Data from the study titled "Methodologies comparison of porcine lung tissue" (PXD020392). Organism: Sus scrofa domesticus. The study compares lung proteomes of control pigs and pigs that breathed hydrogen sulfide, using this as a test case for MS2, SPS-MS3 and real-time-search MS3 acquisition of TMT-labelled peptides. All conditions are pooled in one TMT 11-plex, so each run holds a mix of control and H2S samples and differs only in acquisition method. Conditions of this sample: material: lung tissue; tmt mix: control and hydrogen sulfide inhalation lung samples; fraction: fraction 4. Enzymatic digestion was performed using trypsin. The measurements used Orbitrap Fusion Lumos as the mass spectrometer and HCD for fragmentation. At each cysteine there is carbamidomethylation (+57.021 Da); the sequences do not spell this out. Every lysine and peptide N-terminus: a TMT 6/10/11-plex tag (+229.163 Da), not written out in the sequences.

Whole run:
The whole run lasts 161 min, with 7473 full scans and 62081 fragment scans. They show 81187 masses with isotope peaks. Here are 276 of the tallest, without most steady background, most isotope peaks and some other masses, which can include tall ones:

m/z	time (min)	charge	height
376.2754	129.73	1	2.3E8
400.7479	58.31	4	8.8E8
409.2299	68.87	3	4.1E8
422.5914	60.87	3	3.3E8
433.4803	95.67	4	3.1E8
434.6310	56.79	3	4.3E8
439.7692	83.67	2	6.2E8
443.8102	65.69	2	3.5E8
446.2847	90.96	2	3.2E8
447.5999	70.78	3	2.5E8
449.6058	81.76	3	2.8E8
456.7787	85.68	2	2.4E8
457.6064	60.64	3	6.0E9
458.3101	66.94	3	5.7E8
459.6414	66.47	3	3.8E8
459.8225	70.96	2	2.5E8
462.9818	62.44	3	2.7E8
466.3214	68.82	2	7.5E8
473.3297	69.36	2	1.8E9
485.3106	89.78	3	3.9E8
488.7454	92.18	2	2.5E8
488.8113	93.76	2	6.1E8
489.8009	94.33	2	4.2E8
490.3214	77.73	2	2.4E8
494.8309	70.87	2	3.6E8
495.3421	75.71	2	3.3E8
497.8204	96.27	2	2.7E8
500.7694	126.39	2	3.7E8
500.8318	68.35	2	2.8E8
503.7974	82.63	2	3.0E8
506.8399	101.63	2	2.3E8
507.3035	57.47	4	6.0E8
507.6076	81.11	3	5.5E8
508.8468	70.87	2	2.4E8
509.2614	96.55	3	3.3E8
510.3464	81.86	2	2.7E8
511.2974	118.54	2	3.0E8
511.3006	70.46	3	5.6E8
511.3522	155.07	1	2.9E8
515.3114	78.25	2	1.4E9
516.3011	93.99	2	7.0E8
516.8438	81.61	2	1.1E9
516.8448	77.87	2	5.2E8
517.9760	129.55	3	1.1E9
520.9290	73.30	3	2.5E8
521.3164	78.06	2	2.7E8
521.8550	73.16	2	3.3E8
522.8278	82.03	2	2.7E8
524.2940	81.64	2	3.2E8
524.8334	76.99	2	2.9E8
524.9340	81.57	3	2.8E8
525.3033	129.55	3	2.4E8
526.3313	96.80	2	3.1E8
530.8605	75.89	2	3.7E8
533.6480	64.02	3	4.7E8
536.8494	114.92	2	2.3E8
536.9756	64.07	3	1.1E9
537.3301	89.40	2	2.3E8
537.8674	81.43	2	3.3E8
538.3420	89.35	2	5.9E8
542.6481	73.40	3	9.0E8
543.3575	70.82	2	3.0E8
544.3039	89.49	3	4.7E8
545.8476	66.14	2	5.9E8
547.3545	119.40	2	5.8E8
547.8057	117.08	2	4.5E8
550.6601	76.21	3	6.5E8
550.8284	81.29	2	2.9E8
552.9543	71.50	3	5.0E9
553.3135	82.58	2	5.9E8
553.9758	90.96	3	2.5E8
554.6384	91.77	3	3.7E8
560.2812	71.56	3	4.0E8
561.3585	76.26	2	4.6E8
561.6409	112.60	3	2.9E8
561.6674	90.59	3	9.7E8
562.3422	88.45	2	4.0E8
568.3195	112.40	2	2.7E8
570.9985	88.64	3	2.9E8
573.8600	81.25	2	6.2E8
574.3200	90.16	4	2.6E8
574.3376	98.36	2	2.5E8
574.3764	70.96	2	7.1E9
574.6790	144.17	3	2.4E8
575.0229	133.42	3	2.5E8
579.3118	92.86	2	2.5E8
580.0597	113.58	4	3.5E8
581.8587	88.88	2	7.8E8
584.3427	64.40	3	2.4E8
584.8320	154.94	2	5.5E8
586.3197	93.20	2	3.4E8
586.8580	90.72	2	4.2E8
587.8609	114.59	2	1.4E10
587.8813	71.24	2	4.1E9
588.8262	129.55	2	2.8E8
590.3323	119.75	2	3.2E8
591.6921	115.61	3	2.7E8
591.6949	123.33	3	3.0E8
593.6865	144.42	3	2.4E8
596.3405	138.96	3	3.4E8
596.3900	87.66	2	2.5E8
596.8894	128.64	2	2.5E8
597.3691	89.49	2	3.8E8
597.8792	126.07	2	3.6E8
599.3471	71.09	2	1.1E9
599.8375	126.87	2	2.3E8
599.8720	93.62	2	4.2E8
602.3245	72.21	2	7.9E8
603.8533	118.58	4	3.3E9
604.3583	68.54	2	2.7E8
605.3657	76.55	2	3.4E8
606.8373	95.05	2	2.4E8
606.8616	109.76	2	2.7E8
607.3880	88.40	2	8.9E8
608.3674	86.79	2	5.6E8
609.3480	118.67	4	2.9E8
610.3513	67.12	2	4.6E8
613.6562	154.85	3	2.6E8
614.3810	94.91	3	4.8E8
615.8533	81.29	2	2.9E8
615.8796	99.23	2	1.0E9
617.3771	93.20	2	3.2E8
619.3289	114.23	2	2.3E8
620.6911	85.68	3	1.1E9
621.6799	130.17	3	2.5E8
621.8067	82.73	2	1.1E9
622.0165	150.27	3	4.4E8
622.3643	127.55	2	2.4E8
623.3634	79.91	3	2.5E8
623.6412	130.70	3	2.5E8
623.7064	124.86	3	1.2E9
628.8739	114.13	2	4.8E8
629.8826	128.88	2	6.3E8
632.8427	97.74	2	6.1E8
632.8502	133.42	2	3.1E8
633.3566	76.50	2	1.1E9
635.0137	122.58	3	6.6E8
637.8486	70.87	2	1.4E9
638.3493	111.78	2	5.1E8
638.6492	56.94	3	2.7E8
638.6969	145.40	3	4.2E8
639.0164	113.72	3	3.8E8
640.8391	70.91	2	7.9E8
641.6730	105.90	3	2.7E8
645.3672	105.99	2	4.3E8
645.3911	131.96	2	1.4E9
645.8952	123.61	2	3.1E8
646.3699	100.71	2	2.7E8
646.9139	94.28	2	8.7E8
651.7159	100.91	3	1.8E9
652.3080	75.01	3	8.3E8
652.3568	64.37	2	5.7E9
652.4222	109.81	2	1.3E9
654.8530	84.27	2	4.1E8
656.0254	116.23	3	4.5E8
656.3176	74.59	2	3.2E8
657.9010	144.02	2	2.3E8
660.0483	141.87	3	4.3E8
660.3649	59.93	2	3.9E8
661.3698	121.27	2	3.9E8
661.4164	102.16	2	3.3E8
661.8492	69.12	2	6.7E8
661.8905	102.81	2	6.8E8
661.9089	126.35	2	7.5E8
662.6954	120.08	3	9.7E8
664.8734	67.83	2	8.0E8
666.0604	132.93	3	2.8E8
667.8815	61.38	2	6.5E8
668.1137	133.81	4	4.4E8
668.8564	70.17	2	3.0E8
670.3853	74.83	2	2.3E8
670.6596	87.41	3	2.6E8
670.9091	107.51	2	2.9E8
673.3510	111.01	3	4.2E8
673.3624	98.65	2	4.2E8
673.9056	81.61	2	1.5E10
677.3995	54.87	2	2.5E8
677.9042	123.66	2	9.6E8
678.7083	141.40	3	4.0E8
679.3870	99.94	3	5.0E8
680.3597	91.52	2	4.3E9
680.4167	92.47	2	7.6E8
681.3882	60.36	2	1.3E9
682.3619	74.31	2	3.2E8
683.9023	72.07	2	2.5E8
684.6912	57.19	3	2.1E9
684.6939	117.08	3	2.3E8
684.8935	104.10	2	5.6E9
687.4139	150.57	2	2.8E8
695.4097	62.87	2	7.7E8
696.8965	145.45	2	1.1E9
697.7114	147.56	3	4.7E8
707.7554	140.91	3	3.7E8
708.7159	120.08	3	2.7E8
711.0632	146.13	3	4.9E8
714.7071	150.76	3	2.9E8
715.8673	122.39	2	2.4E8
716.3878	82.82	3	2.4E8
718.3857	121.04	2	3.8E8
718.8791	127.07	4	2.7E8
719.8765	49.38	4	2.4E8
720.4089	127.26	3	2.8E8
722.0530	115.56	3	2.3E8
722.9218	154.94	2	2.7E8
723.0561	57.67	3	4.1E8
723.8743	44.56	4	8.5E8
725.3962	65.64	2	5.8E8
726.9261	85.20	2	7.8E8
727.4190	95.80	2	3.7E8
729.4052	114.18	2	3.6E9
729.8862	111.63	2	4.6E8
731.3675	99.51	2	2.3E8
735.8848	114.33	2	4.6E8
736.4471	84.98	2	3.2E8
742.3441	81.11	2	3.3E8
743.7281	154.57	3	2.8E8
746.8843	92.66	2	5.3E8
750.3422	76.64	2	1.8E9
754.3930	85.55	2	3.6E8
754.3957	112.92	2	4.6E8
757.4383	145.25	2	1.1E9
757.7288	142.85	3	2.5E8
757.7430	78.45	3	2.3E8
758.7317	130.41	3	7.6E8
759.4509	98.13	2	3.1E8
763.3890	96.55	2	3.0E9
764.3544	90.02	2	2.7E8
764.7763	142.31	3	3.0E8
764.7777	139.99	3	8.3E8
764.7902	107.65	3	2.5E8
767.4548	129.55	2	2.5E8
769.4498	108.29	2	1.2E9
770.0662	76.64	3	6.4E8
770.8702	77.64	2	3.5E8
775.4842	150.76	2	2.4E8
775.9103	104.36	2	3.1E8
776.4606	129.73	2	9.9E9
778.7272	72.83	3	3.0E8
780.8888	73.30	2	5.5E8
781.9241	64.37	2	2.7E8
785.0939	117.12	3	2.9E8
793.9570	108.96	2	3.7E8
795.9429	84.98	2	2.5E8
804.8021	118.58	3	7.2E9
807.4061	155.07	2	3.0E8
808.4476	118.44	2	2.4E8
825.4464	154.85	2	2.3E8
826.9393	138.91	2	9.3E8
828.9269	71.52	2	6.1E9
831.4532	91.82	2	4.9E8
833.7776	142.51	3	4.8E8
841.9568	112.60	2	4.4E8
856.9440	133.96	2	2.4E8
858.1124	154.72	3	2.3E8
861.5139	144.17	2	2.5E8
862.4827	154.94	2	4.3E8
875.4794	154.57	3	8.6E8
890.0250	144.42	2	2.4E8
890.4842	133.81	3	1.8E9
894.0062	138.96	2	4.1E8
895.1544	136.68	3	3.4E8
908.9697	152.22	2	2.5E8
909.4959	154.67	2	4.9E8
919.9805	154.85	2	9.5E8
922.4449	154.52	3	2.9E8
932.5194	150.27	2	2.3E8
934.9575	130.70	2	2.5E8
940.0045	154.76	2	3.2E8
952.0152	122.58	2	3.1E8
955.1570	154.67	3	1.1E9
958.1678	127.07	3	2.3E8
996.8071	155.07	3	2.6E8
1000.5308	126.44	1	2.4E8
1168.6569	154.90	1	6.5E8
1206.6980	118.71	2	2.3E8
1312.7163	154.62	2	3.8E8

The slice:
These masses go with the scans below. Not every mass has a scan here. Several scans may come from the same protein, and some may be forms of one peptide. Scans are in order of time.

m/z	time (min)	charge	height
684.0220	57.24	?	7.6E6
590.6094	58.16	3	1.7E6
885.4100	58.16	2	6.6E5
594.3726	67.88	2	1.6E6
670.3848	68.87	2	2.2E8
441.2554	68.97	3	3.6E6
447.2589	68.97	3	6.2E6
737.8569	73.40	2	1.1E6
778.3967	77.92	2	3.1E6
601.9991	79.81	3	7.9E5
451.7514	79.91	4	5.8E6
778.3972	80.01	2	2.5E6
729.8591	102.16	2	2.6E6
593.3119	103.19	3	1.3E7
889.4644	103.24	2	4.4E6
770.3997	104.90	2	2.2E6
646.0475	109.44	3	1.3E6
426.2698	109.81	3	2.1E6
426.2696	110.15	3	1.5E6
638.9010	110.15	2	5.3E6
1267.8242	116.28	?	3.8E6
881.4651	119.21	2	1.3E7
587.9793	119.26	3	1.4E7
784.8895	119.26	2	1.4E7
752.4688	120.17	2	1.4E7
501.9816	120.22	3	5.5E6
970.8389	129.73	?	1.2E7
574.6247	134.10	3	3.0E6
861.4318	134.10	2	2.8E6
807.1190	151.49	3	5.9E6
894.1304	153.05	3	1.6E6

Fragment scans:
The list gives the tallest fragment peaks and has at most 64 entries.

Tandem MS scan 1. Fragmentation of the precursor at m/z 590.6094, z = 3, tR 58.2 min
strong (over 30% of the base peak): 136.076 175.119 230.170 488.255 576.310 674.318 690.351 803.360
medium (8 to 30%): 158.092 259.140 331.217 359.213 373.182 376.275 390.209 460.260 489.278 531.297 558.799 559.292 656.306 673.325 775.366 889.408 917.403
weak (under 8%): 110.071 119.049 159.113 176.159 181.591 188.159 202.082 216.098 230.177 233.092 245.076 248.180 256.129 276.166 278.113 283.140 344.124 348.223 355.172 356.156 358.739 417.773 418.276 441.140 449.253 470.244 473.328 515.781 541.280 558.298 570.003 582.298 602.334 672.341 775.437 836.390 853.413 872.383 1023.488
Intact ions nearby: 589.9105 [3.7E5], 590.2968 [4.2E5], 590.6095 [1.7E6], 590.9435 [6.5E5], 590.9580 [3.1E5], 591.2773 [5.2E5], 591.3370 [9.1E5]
Fragment annotation: 175.119 is y1+; 276.166 is y2+; 390.209 is y3+; 489.278 is y4+; 576.310 is y5+; 690.351 is y6+; 853.413 is y7+; 359.213 is b1+; 488.255 is b2+; 559.292 is b3+; 674.318 is b4+; 803.360 is b5+; 917.403 is b6+; 158.092 is y1-NH3+; 259.140 is y2-NH3+; 373.182 is y3-NH3+; 558.298 is y5-H2O+; 672.341 is y6-H2O+; 673.325 is y6-NH3+; 836.390 is y7-NH3+; 470.244 is b2-H2O+; 541.280 is b3-H2O+; 656.306 is b4-H2O+; 331.217 is a1+; 460.260 is a2+; 531.297 is a3+; 775.366 is a5+; 889.408 is a6+; 202.082 is NS internal; 216.098 is NT internal; 245.076 is DE internal; 278.113 is NY internal; 136.076 is imm Y; 230.170 is whole tag
Putative peptide: EEADENYNSVNTR
Estimated probability: 0.99
From: Syntaxin 4 (STX4, A0A8D0S7A0)

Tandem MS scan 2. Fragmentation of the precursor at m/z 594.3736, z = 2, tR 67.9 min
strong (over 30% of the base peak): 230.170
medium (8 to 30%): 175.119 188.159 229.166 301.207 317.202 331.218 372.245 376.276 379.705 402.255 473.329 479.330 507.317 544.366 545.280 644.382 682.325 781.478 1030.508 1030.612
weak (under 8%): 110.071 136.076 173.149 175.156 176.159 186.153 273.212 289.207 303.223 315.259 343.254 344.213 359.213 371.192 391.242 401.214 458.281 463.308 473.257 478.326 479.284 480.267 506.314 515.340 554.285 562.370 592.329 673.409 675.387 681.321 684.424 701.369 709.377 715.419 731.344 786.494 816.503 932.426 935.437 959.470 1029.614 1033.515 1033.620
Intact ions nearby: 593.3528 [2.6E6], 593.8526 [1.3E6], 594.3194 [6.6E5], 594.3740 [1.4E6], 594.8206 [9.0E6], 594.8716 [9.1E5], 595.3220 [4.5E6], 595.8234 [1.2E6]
Fragment annotation: 376.276 is y1+; 473.329 is y2+; 544.366 is y3+; 673.409 is y4+; 786.494 is y5+; 331.218 is b1+; 402.255 is b2+; 515.340 is b3+; 644.382 is b4+; 715.419 is b5+; 303.223 is a1+; 230.170 is whole tag
Putative peptide: TAIEAPK
Estimated probability: 0.80
Lower-ranked matches: LATEAPK (confidence 0.20)
From: NADH dehydrogenase [ubiquinone] iron-sulfur protein 2, mitochondrial (A0A480XQH6), if the peptide is right

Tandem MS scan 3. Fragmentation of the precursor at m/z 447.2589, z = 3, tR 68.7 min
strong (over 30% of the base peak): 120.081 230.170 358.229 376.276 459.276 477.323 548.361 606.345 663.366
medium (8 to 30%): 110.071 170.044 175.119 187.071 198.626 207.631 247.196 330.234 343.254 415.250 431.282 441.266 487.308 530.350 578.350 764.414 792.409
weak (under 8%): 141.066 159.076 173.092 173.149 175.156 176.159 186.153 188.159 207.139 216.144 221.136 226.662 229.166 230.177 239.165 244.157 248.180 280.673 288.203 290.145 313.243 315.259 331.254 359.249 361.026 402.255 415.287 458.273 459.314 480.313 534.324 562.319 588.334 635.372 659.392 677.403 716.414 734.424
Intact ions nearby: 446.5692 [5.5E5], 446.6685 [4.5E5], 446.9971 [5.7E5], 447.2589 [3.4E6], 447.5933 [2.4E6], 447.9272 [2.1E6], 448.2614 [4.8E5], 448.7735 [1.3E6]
Fragment annotation: 376.276 is y1+; 477.323 is y2+; 239.165 is y2++; 548.361 is y3+; 677.403 is y4+; 734.424 is y5+; 358.229 is b1+; 459.276 is b2+; 606.345 is b3+; 663.366 is b4+; 792.409 is b5+; 359.249 is y1-NH3+; 459.314 is y2-H2O+; 530.350 is y3-H2O+; 659.392 is y4-H2O+; 716.414 is y5-H2O+; 441.266 is b2-H2O+; 588.334 is b3-H2O+; 330.234 is a1+; 431.282 is a2+; 578.350 is a3+; 635.372 is a4+; 764.414 is a5+; 159.076 is GE-CO internal; 173.092 is AT internal; 187.071 is GE internal; 120.081 is imm F; 230.170 is whole tag
Putative peptide: QTFGEATK
Estimated probability: 0.99
From: Cathepsin D (CTSD, P00795)

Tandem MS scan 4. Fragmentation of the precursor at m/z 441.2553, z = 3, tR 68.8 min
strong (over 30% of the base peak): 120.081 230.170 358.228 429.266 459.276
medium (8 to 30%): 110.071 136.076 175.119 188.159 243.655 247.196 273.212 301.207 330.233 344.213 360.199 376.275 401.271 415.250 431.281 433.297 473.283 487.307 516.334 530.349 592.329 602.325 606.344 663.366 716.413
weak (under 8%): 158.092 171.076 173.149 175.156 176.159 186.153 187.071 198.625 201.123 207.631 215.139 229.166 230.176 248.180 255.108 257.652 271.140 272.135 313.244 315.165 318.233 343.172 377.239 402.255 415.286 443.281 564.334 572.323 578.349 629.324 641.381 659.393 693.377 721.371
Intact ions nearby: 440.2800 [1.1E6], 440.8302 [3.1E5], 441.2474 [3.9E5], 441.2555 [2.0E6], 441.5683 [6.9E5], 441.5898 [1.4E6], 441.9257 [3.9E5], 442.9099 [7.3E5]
Against scan 3, the neutral mass is about 18.01 Da lighter. Recurring here: scan 3's b1+, b2+, b3+, b4+ and y1+. Moved by the same mass: scan 3's y3+ to 530.349, y4+ to 659.393, y5+ to 716.413.
Fragment annotation: 376.275 is y1+; 530.349 is y3+; 659.393 is y4+; 716.413 is y5+; 358.228 is b1+; 459.276 is b2+; 606.344 is b3+; 663.366 is b4+; 641.381 is y4-H2O+; 330.233 is a1+; 431.281 is a2+; 578.349 is a3+; 120.081 is imm F; 230.170 is whole tag
Putative peptide: QTFGEAT(-h2o)K
Estimated probability: 0.85
From: Cathepsin D (CTSD, P00795)

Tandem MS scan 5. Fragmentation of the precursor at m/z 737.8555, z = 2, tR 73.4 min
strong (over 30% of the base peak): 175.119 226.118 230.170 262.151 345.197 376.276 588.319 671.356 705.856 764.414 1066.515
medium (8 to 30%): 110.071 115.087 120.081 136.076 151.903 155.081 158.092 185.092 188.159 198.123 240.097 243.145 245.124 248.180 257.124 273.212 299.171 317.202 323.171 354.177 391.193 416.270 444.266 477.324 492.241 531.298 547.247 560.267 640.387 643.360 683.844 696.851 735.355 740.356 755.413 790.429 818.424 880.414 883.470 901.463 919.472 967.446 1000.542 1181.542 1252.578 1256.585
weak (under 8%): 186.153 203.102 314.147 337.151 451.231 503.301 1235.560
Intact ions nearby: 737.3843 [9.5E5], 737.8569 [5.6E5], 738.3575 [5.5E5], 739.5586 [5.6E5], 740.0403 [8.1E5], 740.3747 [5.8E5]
Fragment annotation: 175.119 is y1+; 262.151 is y2+; 391.193 is y3+; 492.241 is y4+; 740.356 is y6+; 345.197 is b1+; 444.266 is b2+; 531.298 is b3+; 588.319 is b4+; 735.355 is b5+; 158.092 is y1-NH3+; 245.124 is y2-NH3+; 880.414 is y8-CH4SO+; 967.446 is y9-CH4SO+; 671.356 is b5-CH4SO+; 818.424 is b6-CH4SO+; 919.472 is b7-CH4SO+; 1066.515 is b8-H2O+; 317.202 is a1+; 416.270 is a2+; 503.301 is a3+; 705.856 is precursor-CH4SO++; 120.081 is imm F; 230.170 is whole tag
Putative peptide: DVSGM(ox)FTTESR
Estimated probability: 0.99
From: Cleavage and polyadenylation specificity factor subunit 1 (CPSF1, A0A8D1S2X4)

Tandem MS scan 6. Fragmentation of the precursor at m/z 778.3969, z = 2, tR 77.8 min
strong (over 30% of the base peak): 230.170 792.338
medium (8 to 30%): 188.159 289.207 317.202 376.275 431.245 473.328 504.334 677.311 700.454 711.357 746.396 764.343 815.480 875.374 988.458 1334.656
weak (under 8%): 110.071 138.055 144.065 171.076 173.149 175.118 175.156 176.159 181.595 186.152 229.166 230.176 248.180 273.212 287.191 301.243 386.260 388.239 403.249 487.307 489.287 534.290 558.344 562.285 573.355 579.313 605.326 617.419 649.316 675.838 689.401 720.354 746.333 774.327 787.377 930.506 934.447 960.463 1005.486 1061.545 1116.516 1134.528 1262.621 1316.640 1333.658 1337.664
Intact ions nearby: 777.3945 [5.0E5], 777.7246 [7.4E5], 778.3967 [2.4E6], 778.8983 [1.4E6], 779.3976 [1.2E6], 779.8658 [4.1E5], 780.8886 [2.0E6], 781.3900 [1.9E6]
Fragment annotation: 376.275 is y1+; 504.334 is y2+; 617.419 is y3+; 317.202 is b1+; 431.245 is b2+; 562.285 is b3+; 677.311 is b4+; 792.338 is b5+; 487.307 is y2-NH3+; 700.454 is y4-CH4SO+; 815.480 is y5-CH4SO+; 930.506 is y6-CH4SO+; 1061.545 is y7-CH4SO+; 774.327 is b5-H2O+; 875.374 is b6-CH4SO+; 988.458 is b7-CH4SO+; 1116.516 is b8-CH4SO+; 289.207 is a1+; 403.249 is a2+; 534.290 is a3+; 649.316 is a4+; 764.343 is a5+; 746.396 is precursor-CH4SO++; 230.170 is whole tag
Putative peptide: SNMDDM(ox)LQK
Estimated probability: 0.99
From: Collagen alpha-1(XV) chain (A0A480QLU3)

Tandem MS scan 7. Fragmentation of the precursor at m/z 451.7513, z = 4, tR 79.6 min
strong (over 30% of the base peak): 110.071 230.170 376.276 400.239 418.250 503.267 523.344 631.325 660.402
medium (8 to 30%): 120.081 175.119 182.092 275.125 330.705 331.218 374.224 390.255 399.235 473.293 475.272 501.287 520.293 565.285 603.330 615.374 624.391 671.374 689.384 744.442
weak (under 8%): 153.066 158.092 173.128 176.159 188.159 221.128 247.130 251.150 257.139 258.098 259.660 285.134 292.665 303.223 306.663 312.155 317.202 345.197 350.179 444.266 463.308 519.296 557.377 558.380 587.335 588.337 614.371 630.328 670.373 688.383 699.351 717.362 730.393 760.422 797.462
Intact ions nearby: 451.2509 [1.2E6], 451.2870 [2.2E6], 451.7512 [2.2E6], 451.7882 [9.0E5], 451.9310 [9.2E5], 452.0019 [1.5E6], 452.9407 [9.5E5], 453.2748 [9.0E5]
Fragment annotation: 376.276 is y1+; 523.344 is y2+; 660.402 is y3+; 330.705 is y3++; 797.462 is y4+; 399.235 is y4++; 331.218 is b1+; 418.250 is b2+; 565.285 is b3+; 400.239 is b2-H2O+; 501.287 is b3-CH4SO+; 630.328 is b4-CH4SO+; 717.362 is b5-CH4SO+; 303.223 is a1+; 390.255 is a2+; 247.130 is HH-CO internal; 251.150 is IH internal; 257.139 is HF-CO internal; 275.125 is HH internal; 285.134 is HF internal; 110.071 is imm H; 120.081 is imm F; 230.170 is whole tag
Putative peptide: TSM(ox)ESLIHHFK
Estimated probability: 0.99
From: NADH dehydrogenase [ubiquinone] iron-sulfur protein 2, mitochondrial (A0A480XQH6)

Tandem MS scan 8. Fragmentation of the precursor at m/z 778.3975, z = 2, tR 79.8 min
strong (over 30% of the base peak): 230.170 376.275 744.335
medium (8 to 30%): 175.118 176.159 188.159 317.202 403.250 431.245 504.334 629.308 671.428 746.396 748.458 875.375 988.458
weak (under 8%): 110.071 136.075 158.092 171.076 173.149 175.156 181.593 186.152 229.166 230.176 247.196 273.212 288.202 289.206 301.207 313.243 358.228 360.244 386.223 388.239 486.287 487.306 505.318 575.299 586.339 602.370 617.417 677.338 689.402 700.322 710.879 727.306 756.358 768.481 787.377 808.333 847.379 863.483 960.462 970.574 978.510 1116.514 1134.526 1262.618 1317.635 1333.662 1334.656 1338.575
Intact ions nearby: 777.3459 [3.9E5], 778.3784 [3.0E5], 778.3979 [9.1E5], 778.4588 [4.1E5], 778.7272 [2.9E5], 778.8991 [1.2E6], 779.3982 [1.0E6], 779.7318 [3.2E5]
The same precursor as scan 6, but 2 min later. A modification may sit on another residue here, which would move the fragments between the two sites. The peaks in common include scan 6's b1+, b2+, y1+, y2+ and y3+.
Fragment annotation: 376.275 is y1+; 504.334 is y2+; 617.417 is y3+; 748.458 is y4+; 863.483 is y5+; 978.510 is y6+; 317.202 is b1+; 431.245 is b2+; 808.333 is b5+; 487.306 is y2-NH3+; 629.308 is b4-CH4SO+; 744.335 is b5-CH4SO+; 875.375 is b6-CH4SO+; 988.458 is b7-CH4SO+; 1116.514 is b8-CH4SO+; 289.206 is a1+; 403.250 is a2+; 746.396 is precursor-CH4SO++; 230.170 is whole tag
Putative peptide: SNM(ox)DDMLQK
Estimated probability: 0.99
From: Collagen alpha-1(XV) chain (A0A480QLU3)

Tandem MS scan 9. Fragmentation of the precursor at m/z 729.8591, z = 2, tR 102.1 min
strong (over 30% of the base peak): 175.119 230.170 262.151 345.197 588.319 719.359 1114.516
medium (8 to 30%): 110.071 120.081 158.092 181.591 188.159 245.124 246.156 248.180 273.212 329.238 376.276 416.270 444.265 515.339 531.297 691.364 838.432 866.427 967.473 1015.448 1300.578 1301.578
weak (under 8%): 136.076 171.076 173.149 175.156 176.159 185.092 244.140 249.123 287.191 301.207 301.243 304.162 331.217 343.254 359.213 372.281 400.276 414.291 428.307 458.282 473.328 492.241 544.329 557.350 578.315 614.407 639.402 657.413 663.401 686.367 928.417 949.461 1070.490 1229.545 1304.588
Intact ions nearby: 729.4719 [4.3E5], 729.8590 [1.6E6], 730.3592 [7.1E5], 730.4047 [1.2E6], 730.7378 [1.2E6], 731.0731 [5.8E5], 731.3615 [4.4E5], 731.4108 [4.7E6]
Relative to scan 5, this peptide measures about 15.99 Da lighter. Shared peaks include that scan's b1+, b2+, b3+, b4+, y1+, y2+ and y4+. Moved by the same mass: that scan's b5+ to 719.359.
Fragment annotation: 175.119 is y1+; 262.151 is y2+; 492.241 is y4+; 928.417 is y8+; 1015.448 is y9+; 1114.516 is y10+; 345.197 is b1+; 444.265 is b2+; 531.297 is b3+; 588.319 is b4+; 719.359 is b5+; 866.427 is b6+; 967.473 is b7+; 158.092 is y1-NH3+; 244.140 is y2-H2O+; 245.124 is y2-NH3+; 949.461 is b7-H2O+; 416.270 is a2+; 691.364 is a5+; 838.432 is a6+; 249.123 is FT internal; 120.081 is imm F; 230.170 is whole tag
Putative peptide: DVSGMFTTESR
Estimated probability: 0.99
From: Cleavage and polyadenylation specificity factor subunit 1 (CPSF1, A0A8D1S2X4)

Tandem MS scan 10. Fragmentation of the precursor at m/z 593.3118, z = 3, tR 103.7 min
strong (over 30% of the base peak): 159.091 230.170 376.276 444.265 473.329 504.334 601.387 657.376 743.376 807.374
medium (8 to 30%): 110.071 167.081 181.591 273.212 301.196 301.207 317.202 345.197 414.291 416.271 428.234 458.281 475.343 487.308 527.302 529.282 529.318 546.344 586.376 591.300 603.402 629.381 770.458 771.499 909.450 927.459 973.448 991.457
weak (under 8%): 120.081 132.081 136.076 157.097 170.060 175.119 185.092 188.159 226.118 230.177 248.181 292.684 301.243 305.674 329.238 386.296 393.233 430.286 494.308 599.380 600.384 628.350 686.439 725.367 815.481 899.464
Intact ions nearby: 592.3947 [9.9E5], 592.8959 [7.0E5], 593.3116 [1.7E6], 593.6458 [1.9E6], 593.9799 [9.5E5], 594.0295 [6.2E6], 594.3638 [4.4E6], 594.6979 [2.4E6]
Fragment annotation: 376.276 is y1+; 504.334 is y2+; 601.387 is y3+; 301.196 is y3++; 345.197 is b1+; 444.265 is b2+; 591.300 is b3+; 807.374 is b5+; 991.457 is b7+; 487.308 is y2-NH3+; 292.684 is y3-NH3++; 527.302 is b3-CH4SO+; 628.350 is b4-CH4SO+; 743.376 is b5-CH4SO+; 927.459 is b7-CH4SO+; 973.448 is b7-H2O+; 317.202 is a1+; 416.271 is a2+; 157.097 is PS-CO internal; 167.081 is PS-H2O internal; 185.092 is PS internal; 226.118 is PQ internal; 159.091 is imm W; 230.170 is whole tag
Putative peptide: DVM(ox)TDPSWPQK
Estimated probability: 0.99
From: Collagen alpha-1(XV) chain (A0A480QLU3)

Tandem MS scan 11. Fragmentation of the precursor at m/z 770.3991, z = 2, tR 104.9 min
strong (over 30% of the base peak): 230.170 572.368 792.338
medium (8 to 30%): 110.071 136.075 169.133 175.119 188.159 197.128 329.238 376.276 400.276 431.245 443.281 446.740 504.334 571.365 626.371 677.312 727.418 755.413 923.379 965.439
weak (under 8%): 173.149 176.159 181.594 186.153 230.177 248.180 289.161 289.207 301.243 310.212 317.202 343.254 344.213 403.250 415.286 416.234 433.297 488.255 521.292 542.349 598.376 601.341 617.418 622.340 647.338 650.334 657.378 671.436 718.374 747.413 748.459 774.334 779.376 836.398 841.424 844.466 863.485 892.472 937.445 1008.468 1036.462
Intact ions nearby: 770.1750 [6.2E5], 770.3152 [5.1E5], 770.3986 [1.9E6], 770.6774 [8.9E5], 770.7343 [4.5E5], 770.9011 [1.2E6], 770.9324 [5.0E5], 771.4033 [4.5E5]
Relative to scan 6, the neutral mass is about 16.00 Da lighter. The peaks in common include scan 6's b1+, b2+, b4+, b5+, y1+, y2+ and y3+.
Fragment annotation: 376.276 is y1+; 504.334 is y2+; 617.418 is y3+; 748.459 is y4+; 863.485 is y5+; 317.202 is b1+; 431.245 is b2+; 677.312 is b4+; 792.338 is b5+; 923.379 is b6+; 1036.462 is b7+; 774.334 is b5-H2O+; 289.207 is a1+; 403.250 is a2+; 1008.468 is a7+; 230.170 is whole tag
Putative peptide: SNMDDMLQK
Estimated probability: 0.99
From: Collagen alpha-1(XV) chain (A0A480QLU3)

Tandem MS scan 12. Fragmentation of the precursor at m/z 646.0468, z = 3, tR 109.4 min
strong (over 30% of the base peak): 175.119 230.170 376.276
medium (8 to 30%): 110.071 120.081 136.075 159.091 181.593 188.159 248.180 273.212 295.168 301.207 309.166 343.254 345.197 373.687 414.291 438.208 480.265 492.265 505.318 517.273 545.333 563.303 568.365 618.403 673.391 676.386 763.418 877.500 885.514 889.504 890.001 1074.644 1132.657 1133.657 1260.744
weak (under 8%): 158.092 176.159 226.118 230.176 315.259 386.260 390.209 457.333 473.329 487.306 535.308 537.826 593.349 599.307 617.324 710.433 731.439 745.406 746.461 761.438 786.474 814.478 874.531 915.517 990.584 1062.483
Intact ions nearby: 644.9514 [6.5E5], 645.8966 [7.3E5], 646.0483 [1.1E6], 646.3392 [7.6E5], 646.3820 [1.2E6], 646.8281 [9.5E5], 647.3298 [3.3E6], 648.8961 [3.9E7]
Fragment annotation: 175.119 is y1+; 517.273 is y5+; 874.531 is y6+; 487.306 is y7++; 1074.644 is y8+; 537.826 is y8++; 1260.744 is y10+; 345.197 is b1+; 492.265 is b2+; 563.303 is b3+; 676.386 is b4+; 763.418 is b5+; 710.433 is b9++; 158.092 is y1-NH3+; 745.406 is b5-H2O+; 535.308 is a3+; 120.081 is imm F; 230.170 is whole tag
Putative peptide: DFAISVTVKPSSAR
Estimated probability: 0.99
From: Collagen alpha-1(XV) chain (A0A480QLU3)
Further peaks fit a co-eluting peptide: ALMQLEK (2+), giving 376.276 is y1+; 414.291 is b2+; 505.318 is y2+; 545.333 is b3+; 618.403 is y3+; 673.391 is b4+; 746.461 is y4+; 786.474 is b5+; 877.500 is y5+; 915.517 is b6+; 990.584 is y6+

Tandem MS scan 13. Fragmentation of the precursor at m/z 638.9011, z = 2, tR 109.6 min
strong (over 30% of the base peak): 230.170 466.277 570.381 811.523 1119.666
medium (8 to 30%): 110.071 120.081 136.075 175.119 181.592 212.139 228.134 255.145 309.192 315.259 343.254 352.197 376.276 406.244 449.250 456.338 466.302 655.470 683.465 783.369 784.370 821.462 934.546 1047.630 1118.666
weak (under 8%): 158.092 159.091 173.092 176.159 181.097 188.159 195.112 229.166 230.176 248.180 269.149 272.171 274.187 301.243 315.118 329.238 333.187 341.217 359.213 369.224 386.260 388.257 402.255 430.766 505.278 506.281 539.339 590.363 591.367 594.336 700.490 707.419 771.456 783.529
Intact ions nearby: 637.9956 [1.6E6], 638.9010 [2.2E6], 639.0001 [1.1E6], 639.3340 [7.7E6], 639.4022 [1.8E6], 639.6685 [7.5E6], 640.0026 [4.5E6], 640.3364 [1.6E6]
Fragment annotation: 175.119 is y1+; 272.171 is y2+; 369.224 is y3+; 466.277 is y4+; 594.336 is y5+; 707.419 is y6+; 821.462 is y7+; 934.546 is y8+; 343.254 is b1+; 456.338 is b2+; 570.381 is b3+; 683.465 is b4+; 811.523 is b5+; 158.092 is y1-NH3+; 255.145 is y2-NH3+; 352.197 is y3-NH3+; 449.250 is y4-NH3+; 315.259 is a1+; 655.470 is a4+; 783.529 is a5+; 195.112 is PP internal; 228.134 is LN internal; 341.217 is LNI internal; 230.170 is whole tag
Putative peptide: LLNIQPPPR
Estimated probability: 0.99
From: NADH dehydrogenase [ubiquinone] iron-sulfur protein 2, mitochondrial (A0A480XQH6)

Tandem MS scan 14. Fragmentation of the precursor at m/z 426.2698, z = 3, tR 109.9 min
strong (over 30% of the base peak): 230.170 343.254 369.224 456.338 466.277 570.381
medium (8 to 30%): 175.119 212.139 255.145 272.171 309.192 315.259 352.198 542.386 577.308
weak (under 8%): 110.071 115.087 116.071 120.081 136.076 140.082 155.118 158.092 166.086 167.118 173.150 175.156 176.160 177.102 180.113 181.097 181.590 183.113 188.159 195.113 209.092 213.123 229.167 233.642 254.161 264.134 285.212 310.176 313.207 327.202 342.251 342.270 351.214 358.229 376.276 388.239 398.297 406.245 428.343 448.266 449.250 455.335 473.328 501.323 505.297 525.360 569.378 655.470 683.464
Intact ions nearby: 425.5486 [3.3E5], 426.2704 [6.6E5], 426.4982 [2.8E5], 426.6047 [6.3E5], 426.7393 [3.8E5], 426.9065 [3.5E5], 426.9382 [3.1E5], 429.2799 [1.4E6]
Same neutral mass as scan 13, at another charge and at about the same time. Shared peaks include that scan's b1+, b2+, b3+, b4+, y1+, y2+, y3+ and y4+.
Fragment annotation: 175.119 is y1+; 272.171 is y2+; 369.224 is y3+; 466.277 is y4+; 233.642 is y4++; 343.254 is b1+; 456.338 is b2+; 570.381 is b3+; 683.464 is b4+; 158.092 is y1-NH3+; 254.161 is y2-H2O+; 255.145 is y2-NH3+; 351.214 is y3-H2O+; 352.198 is y3-NH3+; 448.266 is y4-H2O+; 449.250 is y4-NH3+; 577.308 is y5-NH3+; 315.259 is a1+; 428.343 is a2+; 542.386 is a3+; 655.470 is a4+; 167.118 is PP-CO internal; 195.113 is PP internal; 230.170 is whole tag
Putative peptide: LLNIQPPPR
Estimated probability: 0.99
From: NADH dehydrogenase [ubiquinone] iron-sulfur protein 2, mitochondrial (A0A480XQH6)

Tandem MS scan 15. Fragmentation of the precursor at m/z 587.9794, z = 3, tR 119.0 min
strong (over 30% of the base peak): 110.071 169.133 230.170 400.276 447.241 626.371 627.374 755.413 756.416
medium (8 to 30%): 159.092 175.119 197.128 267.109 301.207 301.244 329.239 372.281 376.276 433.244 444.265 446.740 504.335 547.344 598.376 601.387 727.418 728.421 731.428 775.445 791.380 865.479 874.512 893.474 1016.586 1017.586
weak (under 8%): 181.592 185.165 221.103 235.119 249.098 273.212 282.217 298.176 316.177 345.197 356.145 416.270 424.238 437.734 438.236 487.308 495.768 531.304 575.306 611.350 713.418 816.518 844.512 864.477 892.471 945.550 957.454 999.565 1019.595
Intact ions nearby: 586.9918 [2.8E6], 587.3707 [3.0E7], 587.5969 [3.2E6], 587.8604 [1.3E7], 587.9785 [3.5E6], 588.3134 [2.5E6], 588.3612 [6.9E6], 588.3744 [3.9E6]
Against scan 10, this peptide measures about 16.00 Da lighter. Shared peaks include scan 10's b1+, b2+, y1+, y2+ and y3+. Shifted by that mass: that scan's b3+ to 575.306, b5+ to 791.380.
Fragment annotation: 376.276 is y1+; 504.335 is y2+; 601.387 is y3+; 345.197 is b1+; 444.265 is b2+; 575.306 is b3+; 791.380 is b5+; 487.308 is y2-NH3+; 957.454 is b7-H2O+; 416.270 is a2+; 159.092 is imm W; 230.170 is whole tag
Putative peptide: DVMTDPSWPQK
Estimated probability: 0.90
From: Collagen alpha-1(XV) chain (A0A480QLU3)

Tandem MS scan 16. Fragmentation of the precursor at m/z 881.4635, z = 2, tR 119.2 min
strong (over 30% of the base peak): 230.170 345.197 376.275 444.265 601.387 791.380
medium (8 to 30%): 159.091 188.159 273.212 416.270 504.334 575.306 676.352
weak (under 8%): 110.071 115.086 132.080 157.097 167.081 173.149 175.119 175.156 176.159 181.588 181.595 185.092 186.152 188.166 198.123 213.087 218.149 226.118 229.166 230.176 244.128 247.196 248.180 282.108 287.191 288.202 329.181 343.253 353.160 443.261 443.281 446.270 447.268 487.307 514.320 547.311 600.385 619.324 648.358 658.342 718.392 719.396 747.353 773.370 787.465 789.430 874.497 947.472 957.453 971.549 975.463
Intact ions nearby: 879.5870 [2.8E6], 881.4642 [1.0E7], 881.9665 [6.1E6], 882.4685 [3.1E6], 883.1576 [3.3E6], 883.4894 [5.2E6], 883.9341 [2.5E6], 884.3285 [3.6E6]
Same neutral mass as scan 15, at another charge and at about the same time. The peaks in common include scan 15's b1+, b2+, b3+, b5+, y1+, y2+ and y3+.
Fragment annotation: 376.275 is y1+; 504.334 is y2+; 601.387 is y3+; 787.465 is y4+; 874.497 is y5+; 971.549 is y6+; 345.197 is b1+; 444.265 is b2+; 575.306 is b3+; 676.352 is b4+; 791.380 is b5+; 975.463 is b7+; 487.307 is y2-NH3+; 658.342 is b4-H2O+; 773.370 is b5-H2O+; 957.453 is b7-H2O+; 416.270 is a2+; 547.311 is a3+; 648.358 is a4+; 947.472 is a7+; 157.097 is PS-CO internal; 167.081 is PS-H2O internal; 185.092 is PS internal; 198.123 is PQ-CO internal; 213.087 is DP internal; 226.118 is PQ internal; 159.091 is imm W; 230.170 is whole tag
Putative peptide: DVMTDPSWPQK
Estimated probability: 0.99
From: Collagen alpha-1(XV) chain (A0A480QLU3)

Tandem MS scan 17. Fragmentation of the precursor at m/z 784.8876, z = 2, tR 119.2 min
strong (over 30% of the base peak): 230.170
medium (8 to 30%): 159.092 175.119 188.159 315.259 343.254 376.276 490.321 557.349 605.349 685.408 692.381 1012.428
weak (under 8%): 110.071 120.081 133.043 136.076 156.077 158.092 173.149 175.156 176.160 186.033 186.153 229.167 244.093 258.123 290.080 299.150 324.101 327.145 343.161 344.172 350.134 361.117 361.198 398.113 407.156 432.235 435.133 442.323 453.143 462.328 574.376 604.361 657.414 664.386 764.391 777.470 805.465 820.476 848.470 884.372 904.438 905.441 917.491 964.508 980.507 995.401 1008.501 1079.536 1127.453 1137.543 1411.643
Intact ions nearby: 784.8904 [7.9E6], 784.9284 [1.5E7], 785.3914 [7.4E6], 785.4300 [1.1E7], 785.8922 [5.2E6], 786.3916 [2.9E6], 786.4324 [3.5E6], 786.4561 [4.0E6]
Fragment annotation: 175.119 is y1+; 361.198 is y2+; 432.235 is y3+; 884.372 is y6+; 1012.428 is y7+; 1127.453 is y8+; 343.254 is b1+; 442.323 is b2+; 557.349 is b3+; 685.408 is b4+; 848.470 is b5+; 1008.501 is b6+; 1137.543 is b7+; 158.092 is y1-NH3+; 344.172 is y2-NH3+; 995.401 is y7-NH3+; 315.259 is a1+; 657.414 is a4+; 820.476 is a5+; 980.507 is a6+; 343.161 is VDQ internal; 361.117 is CEA internal; 407.156 is DQY internal; 435.133 is YCE-H2O internal; 453.143 is YCE internal; 133.043 is imm C(cam); 136.076 is imm Y; 159.092 is imm W; 230.170 is whole tag
Putative peptide: LVDQYCEAWR
Estimated probability: 0.99
From: Collagen alpha-1(XV) chain (A0A480QLU3)
Further peaks fit a co-eluting peptide: LFDSICNNK (2+), giving 376.276 is y1+; 490.321 is b2+; 604.361 is y3+; 605.349 is b3+; 692.381 is b4+; 764.391 is y4+; 805.465 is b5+; 964.508 is y6+; 1079.536 is b7+

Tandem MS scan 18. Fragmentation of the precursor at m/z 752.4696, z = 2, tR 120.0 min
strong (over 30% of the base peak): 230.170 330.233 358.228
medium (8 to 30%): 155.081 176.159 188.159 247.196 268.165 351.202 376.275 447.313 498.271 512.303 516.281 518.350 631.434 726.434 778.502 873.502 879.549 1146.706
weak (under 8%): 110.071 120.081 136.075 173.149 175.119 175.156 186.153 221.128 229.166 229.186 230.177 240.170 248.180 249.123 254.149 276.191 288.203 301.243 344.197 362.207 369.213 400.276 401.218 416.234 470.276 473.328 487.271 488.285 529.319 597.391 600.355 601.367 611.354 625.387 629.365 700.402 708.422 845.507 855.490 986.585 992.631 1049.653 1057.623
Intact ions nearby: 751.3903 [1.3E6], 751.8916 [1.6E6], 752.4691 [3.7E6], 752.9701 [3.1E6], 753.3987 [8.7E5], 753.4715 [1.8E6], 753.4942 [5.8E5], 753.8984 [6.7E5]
Fragment annotation: 376.275 is y1+; 447.313 is y2+; 518.350 is y3+; 631.434 is y4+; 778.502 is y5+; 879.549 is y6+; 992.631 is y7+; 1049.653 is y8+; 1146.706 is y9+; 358.228 is b1+; 512.303 is b3+; 625.387 is b4+; 726.434 is b5+; 873.502 is b6+; 986.585 is b7+; 1057.623 is b8+; 708.422 is b5-H2O+; 855.490 is b6-H2O+; 330.233 is a1+; 597.391 is a4+; 845.507 is a6+; 155.081 is PG internal; 221.128 is TF-CO internal; 249.123 is TF internal; 268.165 is PGL internal; 344.197 is LTF-H2O internal; 362.207 is LTF internal; 369.213 is PGLT internal; 516.281 is PGLTF internal; 629.365 is PGLTFI internal; 120.081 is imm F; 230.170 is whole tag
Putative peptide: QPGLTFIAAK
Estimated probability: 0.99
From: Cathepsin D (CTSD, P00795)

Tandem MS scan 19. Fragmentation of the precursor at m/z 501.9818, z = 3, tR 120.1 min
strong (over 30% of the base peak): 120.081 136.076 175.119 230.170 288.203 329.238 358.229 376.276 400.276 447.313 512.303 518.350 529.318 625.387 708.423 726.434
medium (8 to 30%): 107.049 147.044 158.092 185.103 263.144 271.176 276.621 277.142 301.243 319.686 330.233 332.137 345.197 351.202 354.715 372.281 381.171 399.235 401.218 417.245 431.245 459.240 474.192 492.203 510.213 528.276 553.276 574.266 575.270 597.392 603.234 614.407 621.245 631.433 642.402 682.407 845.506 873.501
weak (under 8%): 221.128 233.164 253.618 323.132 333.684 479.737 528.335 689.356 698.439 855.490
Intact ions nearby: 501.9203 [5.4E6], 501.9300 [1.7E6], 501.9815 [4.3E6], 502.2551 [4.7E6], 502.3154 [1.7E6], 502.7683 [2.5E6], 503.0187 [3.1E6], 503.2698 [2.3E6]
The same neutral mass as scan 18, at another charge and at about the same time. Recurring here: scan 18's b3+, b4+, b5+, b6+, y1+, y2+, y3+ and y4+.
Fragment annotation: 376.276 is y1+; 447.313 is y2+; 518.350 is y3+; 631.433 is y4+; 358.229 is b1+; 512.303 is b3+; 625.387 is b4+; 726.434 is b5+; 873.501 is b6+; 614.407 is y4-NH3+; 708.423 is b5-H2O+; 855.490 is b6-H2O+; 330.233 is a1+; 597.392 is a4+; 698.439 is a5+; 845.506 is a6+; 120.081 is imm F; 230.170 is whole tag
Putative peptide: QPGLTFIAAK
Estimated probability: 0.99
From: Cathepsin D (CTSD, P00795)

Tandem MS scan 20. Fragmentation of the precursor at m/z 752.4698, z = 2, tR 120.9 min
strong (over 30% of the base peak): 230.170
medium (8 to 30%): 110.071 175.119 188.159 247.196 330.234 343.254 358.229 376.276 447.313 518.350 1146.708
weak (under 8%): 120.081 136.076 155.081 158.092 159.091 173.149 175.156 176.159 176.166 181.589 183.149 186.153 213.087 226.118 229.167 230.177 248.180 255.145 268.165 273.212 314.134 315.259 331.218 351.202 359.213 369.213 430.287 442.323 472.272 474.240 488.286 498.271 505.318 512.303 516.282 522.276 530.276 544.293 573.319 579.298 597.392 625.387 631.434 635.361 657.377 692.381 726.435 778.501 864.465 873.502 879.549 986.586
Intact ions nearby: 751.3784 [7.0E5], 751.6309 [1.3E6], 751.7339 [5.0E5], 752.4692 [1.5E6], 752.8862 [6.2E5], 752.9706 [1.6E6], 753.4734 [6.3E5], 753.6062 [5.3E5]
Same precursor as scan 18. The peaks in common include that scan's b7+, y1+, y2+, y3+, y4+, y5+, y6+ and y9+.
Fragment annotation: 376.276 is y1+; 447.313 is y2+; 518.350 is y3+; 631.434 is y4+; 778.501 is y5+; 879.549 is y6+; 1146.708 is y9+; 358.229 is b1+; 512.303 is b3+; 625.387 is b4+; 726.435 is b5+; 873.502 is b6+; 986.586 is b7+; 430.287 is y2-NH3+; 330.234 is a1+; 597.392 is a4+; 268.165 is PGL internal; 369.213 is PGLT internal; 516.282 is PGLTF internal; 120.081 is imm F; 230.170 is whole tag
Putative peptide: QPGLTFIAAK
Estimated probability: 0.99
From: Cathepsin D (CTSD, P00795)

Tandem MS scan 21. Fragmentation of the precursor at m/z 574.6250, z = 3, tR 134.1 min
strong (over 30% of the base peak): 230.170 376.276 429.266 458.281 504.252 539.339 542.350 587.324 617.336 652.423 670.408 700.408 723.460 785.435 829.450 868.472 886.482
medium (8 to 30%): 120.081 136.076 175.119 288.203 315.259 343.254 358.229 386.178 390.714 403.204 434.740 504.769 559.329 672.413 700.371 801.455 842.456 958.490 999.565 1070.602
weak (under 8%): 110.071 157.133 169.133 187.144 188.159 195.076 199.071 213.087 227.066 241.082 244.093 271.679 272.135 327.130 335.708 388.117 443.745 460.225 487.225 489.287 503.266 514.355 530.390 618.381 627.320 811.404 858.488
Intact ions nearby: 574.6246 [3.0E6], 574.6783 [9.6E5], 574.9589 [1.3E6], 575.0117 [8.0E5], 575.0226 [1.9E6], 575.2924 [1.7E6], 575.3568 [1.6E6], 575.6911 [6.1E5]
Fragment annotation: 175.119 is y1+; 403.204 is y3+; 504.252 is y4+; 617.336 is y5+; 343.254 is b1+; 458.281 is b2+; 587.324 is b3+; 700.408 is b4+; 829.450 is b5+; 958.490 is b6+; 272.135 is y2-NH3+; 386.178 is y3-NH3+; 487.225 is y4-NH3+; 700.371 is y6-CH4SO+; 315.259 is a1+; 559.329 is a3+; 672.413 is a4+; 801.455 is a5+; 230.170 is whole tag
Putative peptide: IDELEEM(ox)LTNNR
Estimated probability: 0.99
From: NADH dehydrogenase [ubiquinone] iron-sulfur protein 2, mitochondrial (A0A480XQH6)
Further peaks fit a co-eluting peptide: QALQDTLALYK (3+), giving 376.276 is y1+; 429.266 is b2+; 539.339 is y2+; 542.350 is b3+; 652.423 is y3+; 670.408 is b4+; 723.460 is y4+; 785.435 is b5+; 886.482 is b6+; 999.565 is b7+; 1070.602 is b8+

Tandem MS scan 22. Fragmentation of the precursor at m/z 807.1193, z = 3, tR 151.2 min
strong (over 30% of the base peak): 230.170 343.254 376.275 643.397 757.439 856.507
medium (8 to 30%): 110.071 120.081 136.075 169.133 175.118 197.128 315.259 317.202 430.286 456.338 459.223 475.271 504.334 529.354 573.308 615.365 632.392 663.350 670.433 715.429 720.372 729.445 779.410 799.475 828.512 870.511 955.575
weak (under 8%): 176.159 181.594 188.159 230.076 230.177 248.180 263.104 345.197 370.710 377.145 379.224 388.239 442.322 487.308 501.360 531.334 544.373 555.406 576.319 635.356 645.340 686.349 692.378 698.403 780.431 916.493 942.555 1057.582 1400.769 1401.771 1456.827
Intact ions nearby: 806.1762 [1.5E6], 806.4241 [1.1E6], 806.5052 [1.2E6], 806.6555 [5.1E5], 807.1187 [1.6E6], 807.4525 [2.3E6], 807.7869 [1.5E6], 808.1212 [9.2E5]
Fragment annotation: 376.275 is y1+; 504.334 is y2+; 632.392 is y3+; 343.254 is b1+; 430.286 is b2+; 529.354 is b3+; 643.397 is b4+; 757.439 is b5+; 856.507 is b6+; 955.575 is b7+; 487.308 is y2-NH3+; 615.365 is y3-NH3+; 715.429 is y4-CH4SO+; 942.555 is y6-CH4SO+; 1057.582 is y7-CH4SO+; 1400.769 is y10-CH4SO+; 315.259 is a1+; 501.360 is a3+; 729.445 is a5+; 828.512 is a6+; 169.133 is VP-CO internal; 197.128 is VP internal; 230.076 is DN internal; 263.104 is FD internal; 377.145 is FDN internal; 459.223 is PVFD internal; 686.349 is PVFDNL internal; 120.081 is imm F; 230.170 is whole tag; 1401.771 is y10-CH4SO+ isotope
Putative peptide: ISVNNVVPVFDNLM(ox)QQK
Estimated probability: 0.99
From: Cathepsin D (CTSD, P00795)

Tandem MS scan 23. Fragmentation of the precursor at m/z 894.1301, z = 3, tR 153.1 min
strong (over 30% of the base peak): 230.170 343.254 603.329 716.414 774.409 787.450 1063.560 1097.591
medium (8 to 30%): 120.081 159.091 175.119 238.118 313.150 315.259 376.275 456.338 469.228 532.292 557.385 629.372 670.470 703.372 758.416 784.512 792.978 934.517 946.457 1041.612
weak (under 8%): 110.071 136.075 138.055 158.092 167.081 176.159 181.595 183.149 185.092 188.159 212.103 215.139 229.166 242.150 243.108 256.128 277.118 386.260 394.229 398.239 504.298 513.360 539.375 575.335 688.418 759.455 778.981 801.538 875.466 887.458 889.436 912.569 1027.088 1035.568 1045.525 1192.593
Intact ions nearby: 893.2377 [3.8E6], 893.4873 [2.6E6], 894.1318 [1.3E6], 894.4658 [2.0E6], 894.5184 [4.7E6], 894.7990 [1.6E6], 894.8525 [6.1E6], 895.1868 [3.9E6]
Fragment annotation: 175.119 is y1+; 703.372 is y7+; 774.409 is y8+; 889.436 is y9+; 946.457 is y10+; 1045.525 is y11+; 1192.593 is y12+; 532.292 is b3+; 603.329 is b4+; 716.414 is b5+; 787.450 is b6+; 934.517 is b7+; 1063.560 is b8+; 158.092 is y1-NH3+; 504.298 is a3+; 575.335 is a4+; 688.418 is a5+; 759.455 is a6+; 1035.568 is a8+; 167.081 is PS-H2O internal; 185.092 is PS internal; 238.118 is PSA-H2O internal; 242.150 is AGI internal; 256.128 is PSA internal; 277.118 is FE internal; 313.150 is PSAG internal; 120.081 is imm F; 230.170 is whole tag
Putative peptide: SSQALAFEPSAGIFVGN(deam)AGATGLER
Estimated probability: 0.99
From: Collagen alpha-1(XV) chain (A0A480QLU3)

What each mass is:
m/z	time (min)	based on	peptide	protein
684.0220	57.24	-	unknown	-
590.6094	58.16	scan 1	EEADENYNSVNTR	STX4
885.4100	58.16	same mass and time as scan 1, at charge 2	EEADENYNSVNTR	STX4
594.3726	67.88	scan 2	TAIEAPK (uncertain)	NADH dehydrogenase [ubiquinone] iron-sulfur protein 2, mitochondrial (A0A480XQH6), if the peptide is right
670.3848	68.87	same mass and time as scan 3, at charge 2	QTFGEATK	CTSD
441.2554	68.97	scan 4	QTFGEAT(-h2o)K	CTSD
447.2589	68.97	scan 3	QTFGEATK	CTSD
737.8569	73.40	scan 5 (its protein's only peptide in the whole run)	DVSGM(ox)FTTESR	CPSF1 (rests on one peptide)
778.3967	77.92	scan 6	SNMDDM(ox)LQK	Collagen alpha-1(XV) chain (A0A480QLU3)
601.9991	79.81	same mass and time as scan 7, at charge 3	TSM(ox)ESLIHHFK	NADH dehydrogenase [ubiquinone] iron-sulfur protein 2, mitochondrial (A0A480XQH6)
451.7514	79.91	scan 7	TSM(ox)ESLIHHFK	NADH dehydrogenase [ubiquinone] iron-sulfur protein 2, mitochondrial (A0A480XQH6)
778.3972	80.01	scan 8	SNM(ox)DDMLQK	Collagen alpha-1(XV) chain (A0A480QLU3)
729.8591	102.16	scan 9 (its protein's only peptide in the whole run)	DVSGMFTTESR	CPSF1 (rests on one peptide)
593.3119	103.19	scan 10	DVM(ox)TDPSWPQK	Collagen alpha-1(XV) chain (A0A480QLU3)
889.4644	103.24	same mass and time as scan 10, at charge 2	DVM(ox)TDPSWPQK	Collagen alpha-1(XV) chain (A0A480QLU3)
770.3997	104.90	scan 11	SNMDDMLQK	Collagen alpha-1(XV) chain (A0A480QLU3)
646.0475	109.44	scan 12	DFAISVTVKPSSAR	Collagen alpha-1(XV) chain (A0A480QLU3)
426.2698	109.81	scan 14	LLNIQPPPR	NADH dehydrogenase [ubiquinone] iron-sulfur protein 2, mitochondrial (A0A480XQH6)
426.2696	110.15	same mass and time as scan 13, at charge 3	LLNIQPPPR	NADH dehydrogenase [ubiquinone] iron-sulfur protein 2, mitochondrial (A0A480XQH6)
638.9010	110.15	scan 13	LLNIQPPPR	NADH dehydrogenase [ubiquinone] iron-sulfur protein 2, mitochondrial (A0A480XQH6)
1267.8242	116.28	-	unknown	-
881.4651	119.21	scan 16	DVMTDPSWPQK	Collagen alpha-1(XV) chain (A0A480QLU3)
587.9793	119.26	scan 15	DVMTDPSWPQK	Collagen alpha-1(XV) chain (A0A480QLU3)
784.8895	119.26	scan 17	LVDQYCEAWR	Collagen alpha-1(XV) chain (A0A480QLU3)
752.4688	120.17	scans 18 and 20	QPGLTFIAAK	CTSD
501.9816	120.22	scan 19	QPGLTFIAAK	CTSD
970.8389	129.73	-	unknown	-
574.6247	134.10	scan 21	IDELEEM(ox)LTNNR	NADH dehydrogenase [ubiquinone] iron-sulfur protein 2, mitochondrial (A0A480XQH6)
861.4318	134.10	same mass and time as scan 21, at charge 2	IDELEEM(ox)LTNNR	NADH dehydrogenase [ubiquinone] iron-sulfur protein 2, mitochondrial (A0A480XQH6)
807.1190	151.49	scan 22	ISVNNVVPVFDNLM(ox)QQK	CTSD
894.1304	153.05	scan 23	SSQALAFEPSAGIFVGN(deam)AGATGLER	Collagen alpha-1(XV) chain (A0A480QLU3)

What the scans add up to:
- Scans 3, 4, 18, 19, 20 and 22: 3 peptides of Cathepsin D (CTSD, P00795). These scans cover residues 112-129 and 141-157 of its 345 residues.
- Scans 6, 8, 10, 11, 12, 15, 16, 17 and 23: 5 peptides of Collagen alpha-1(XV) chain (A0A480QLU3). These scans cover residues 89-102, 189-213, 1117-1125, 1289-1299 and 1312-1321 of its 1366 residues.
- Scans 7, 13, 14 and 21: 3 peptides of NADH dehydrogenase [ubiquinone] iron-sulfur protein 2, mitochondrial (A0A480XQH6). These scans cover residues 213-221, 310-321 and 428-438 of its 518 residues. Scan 2 may belong here too.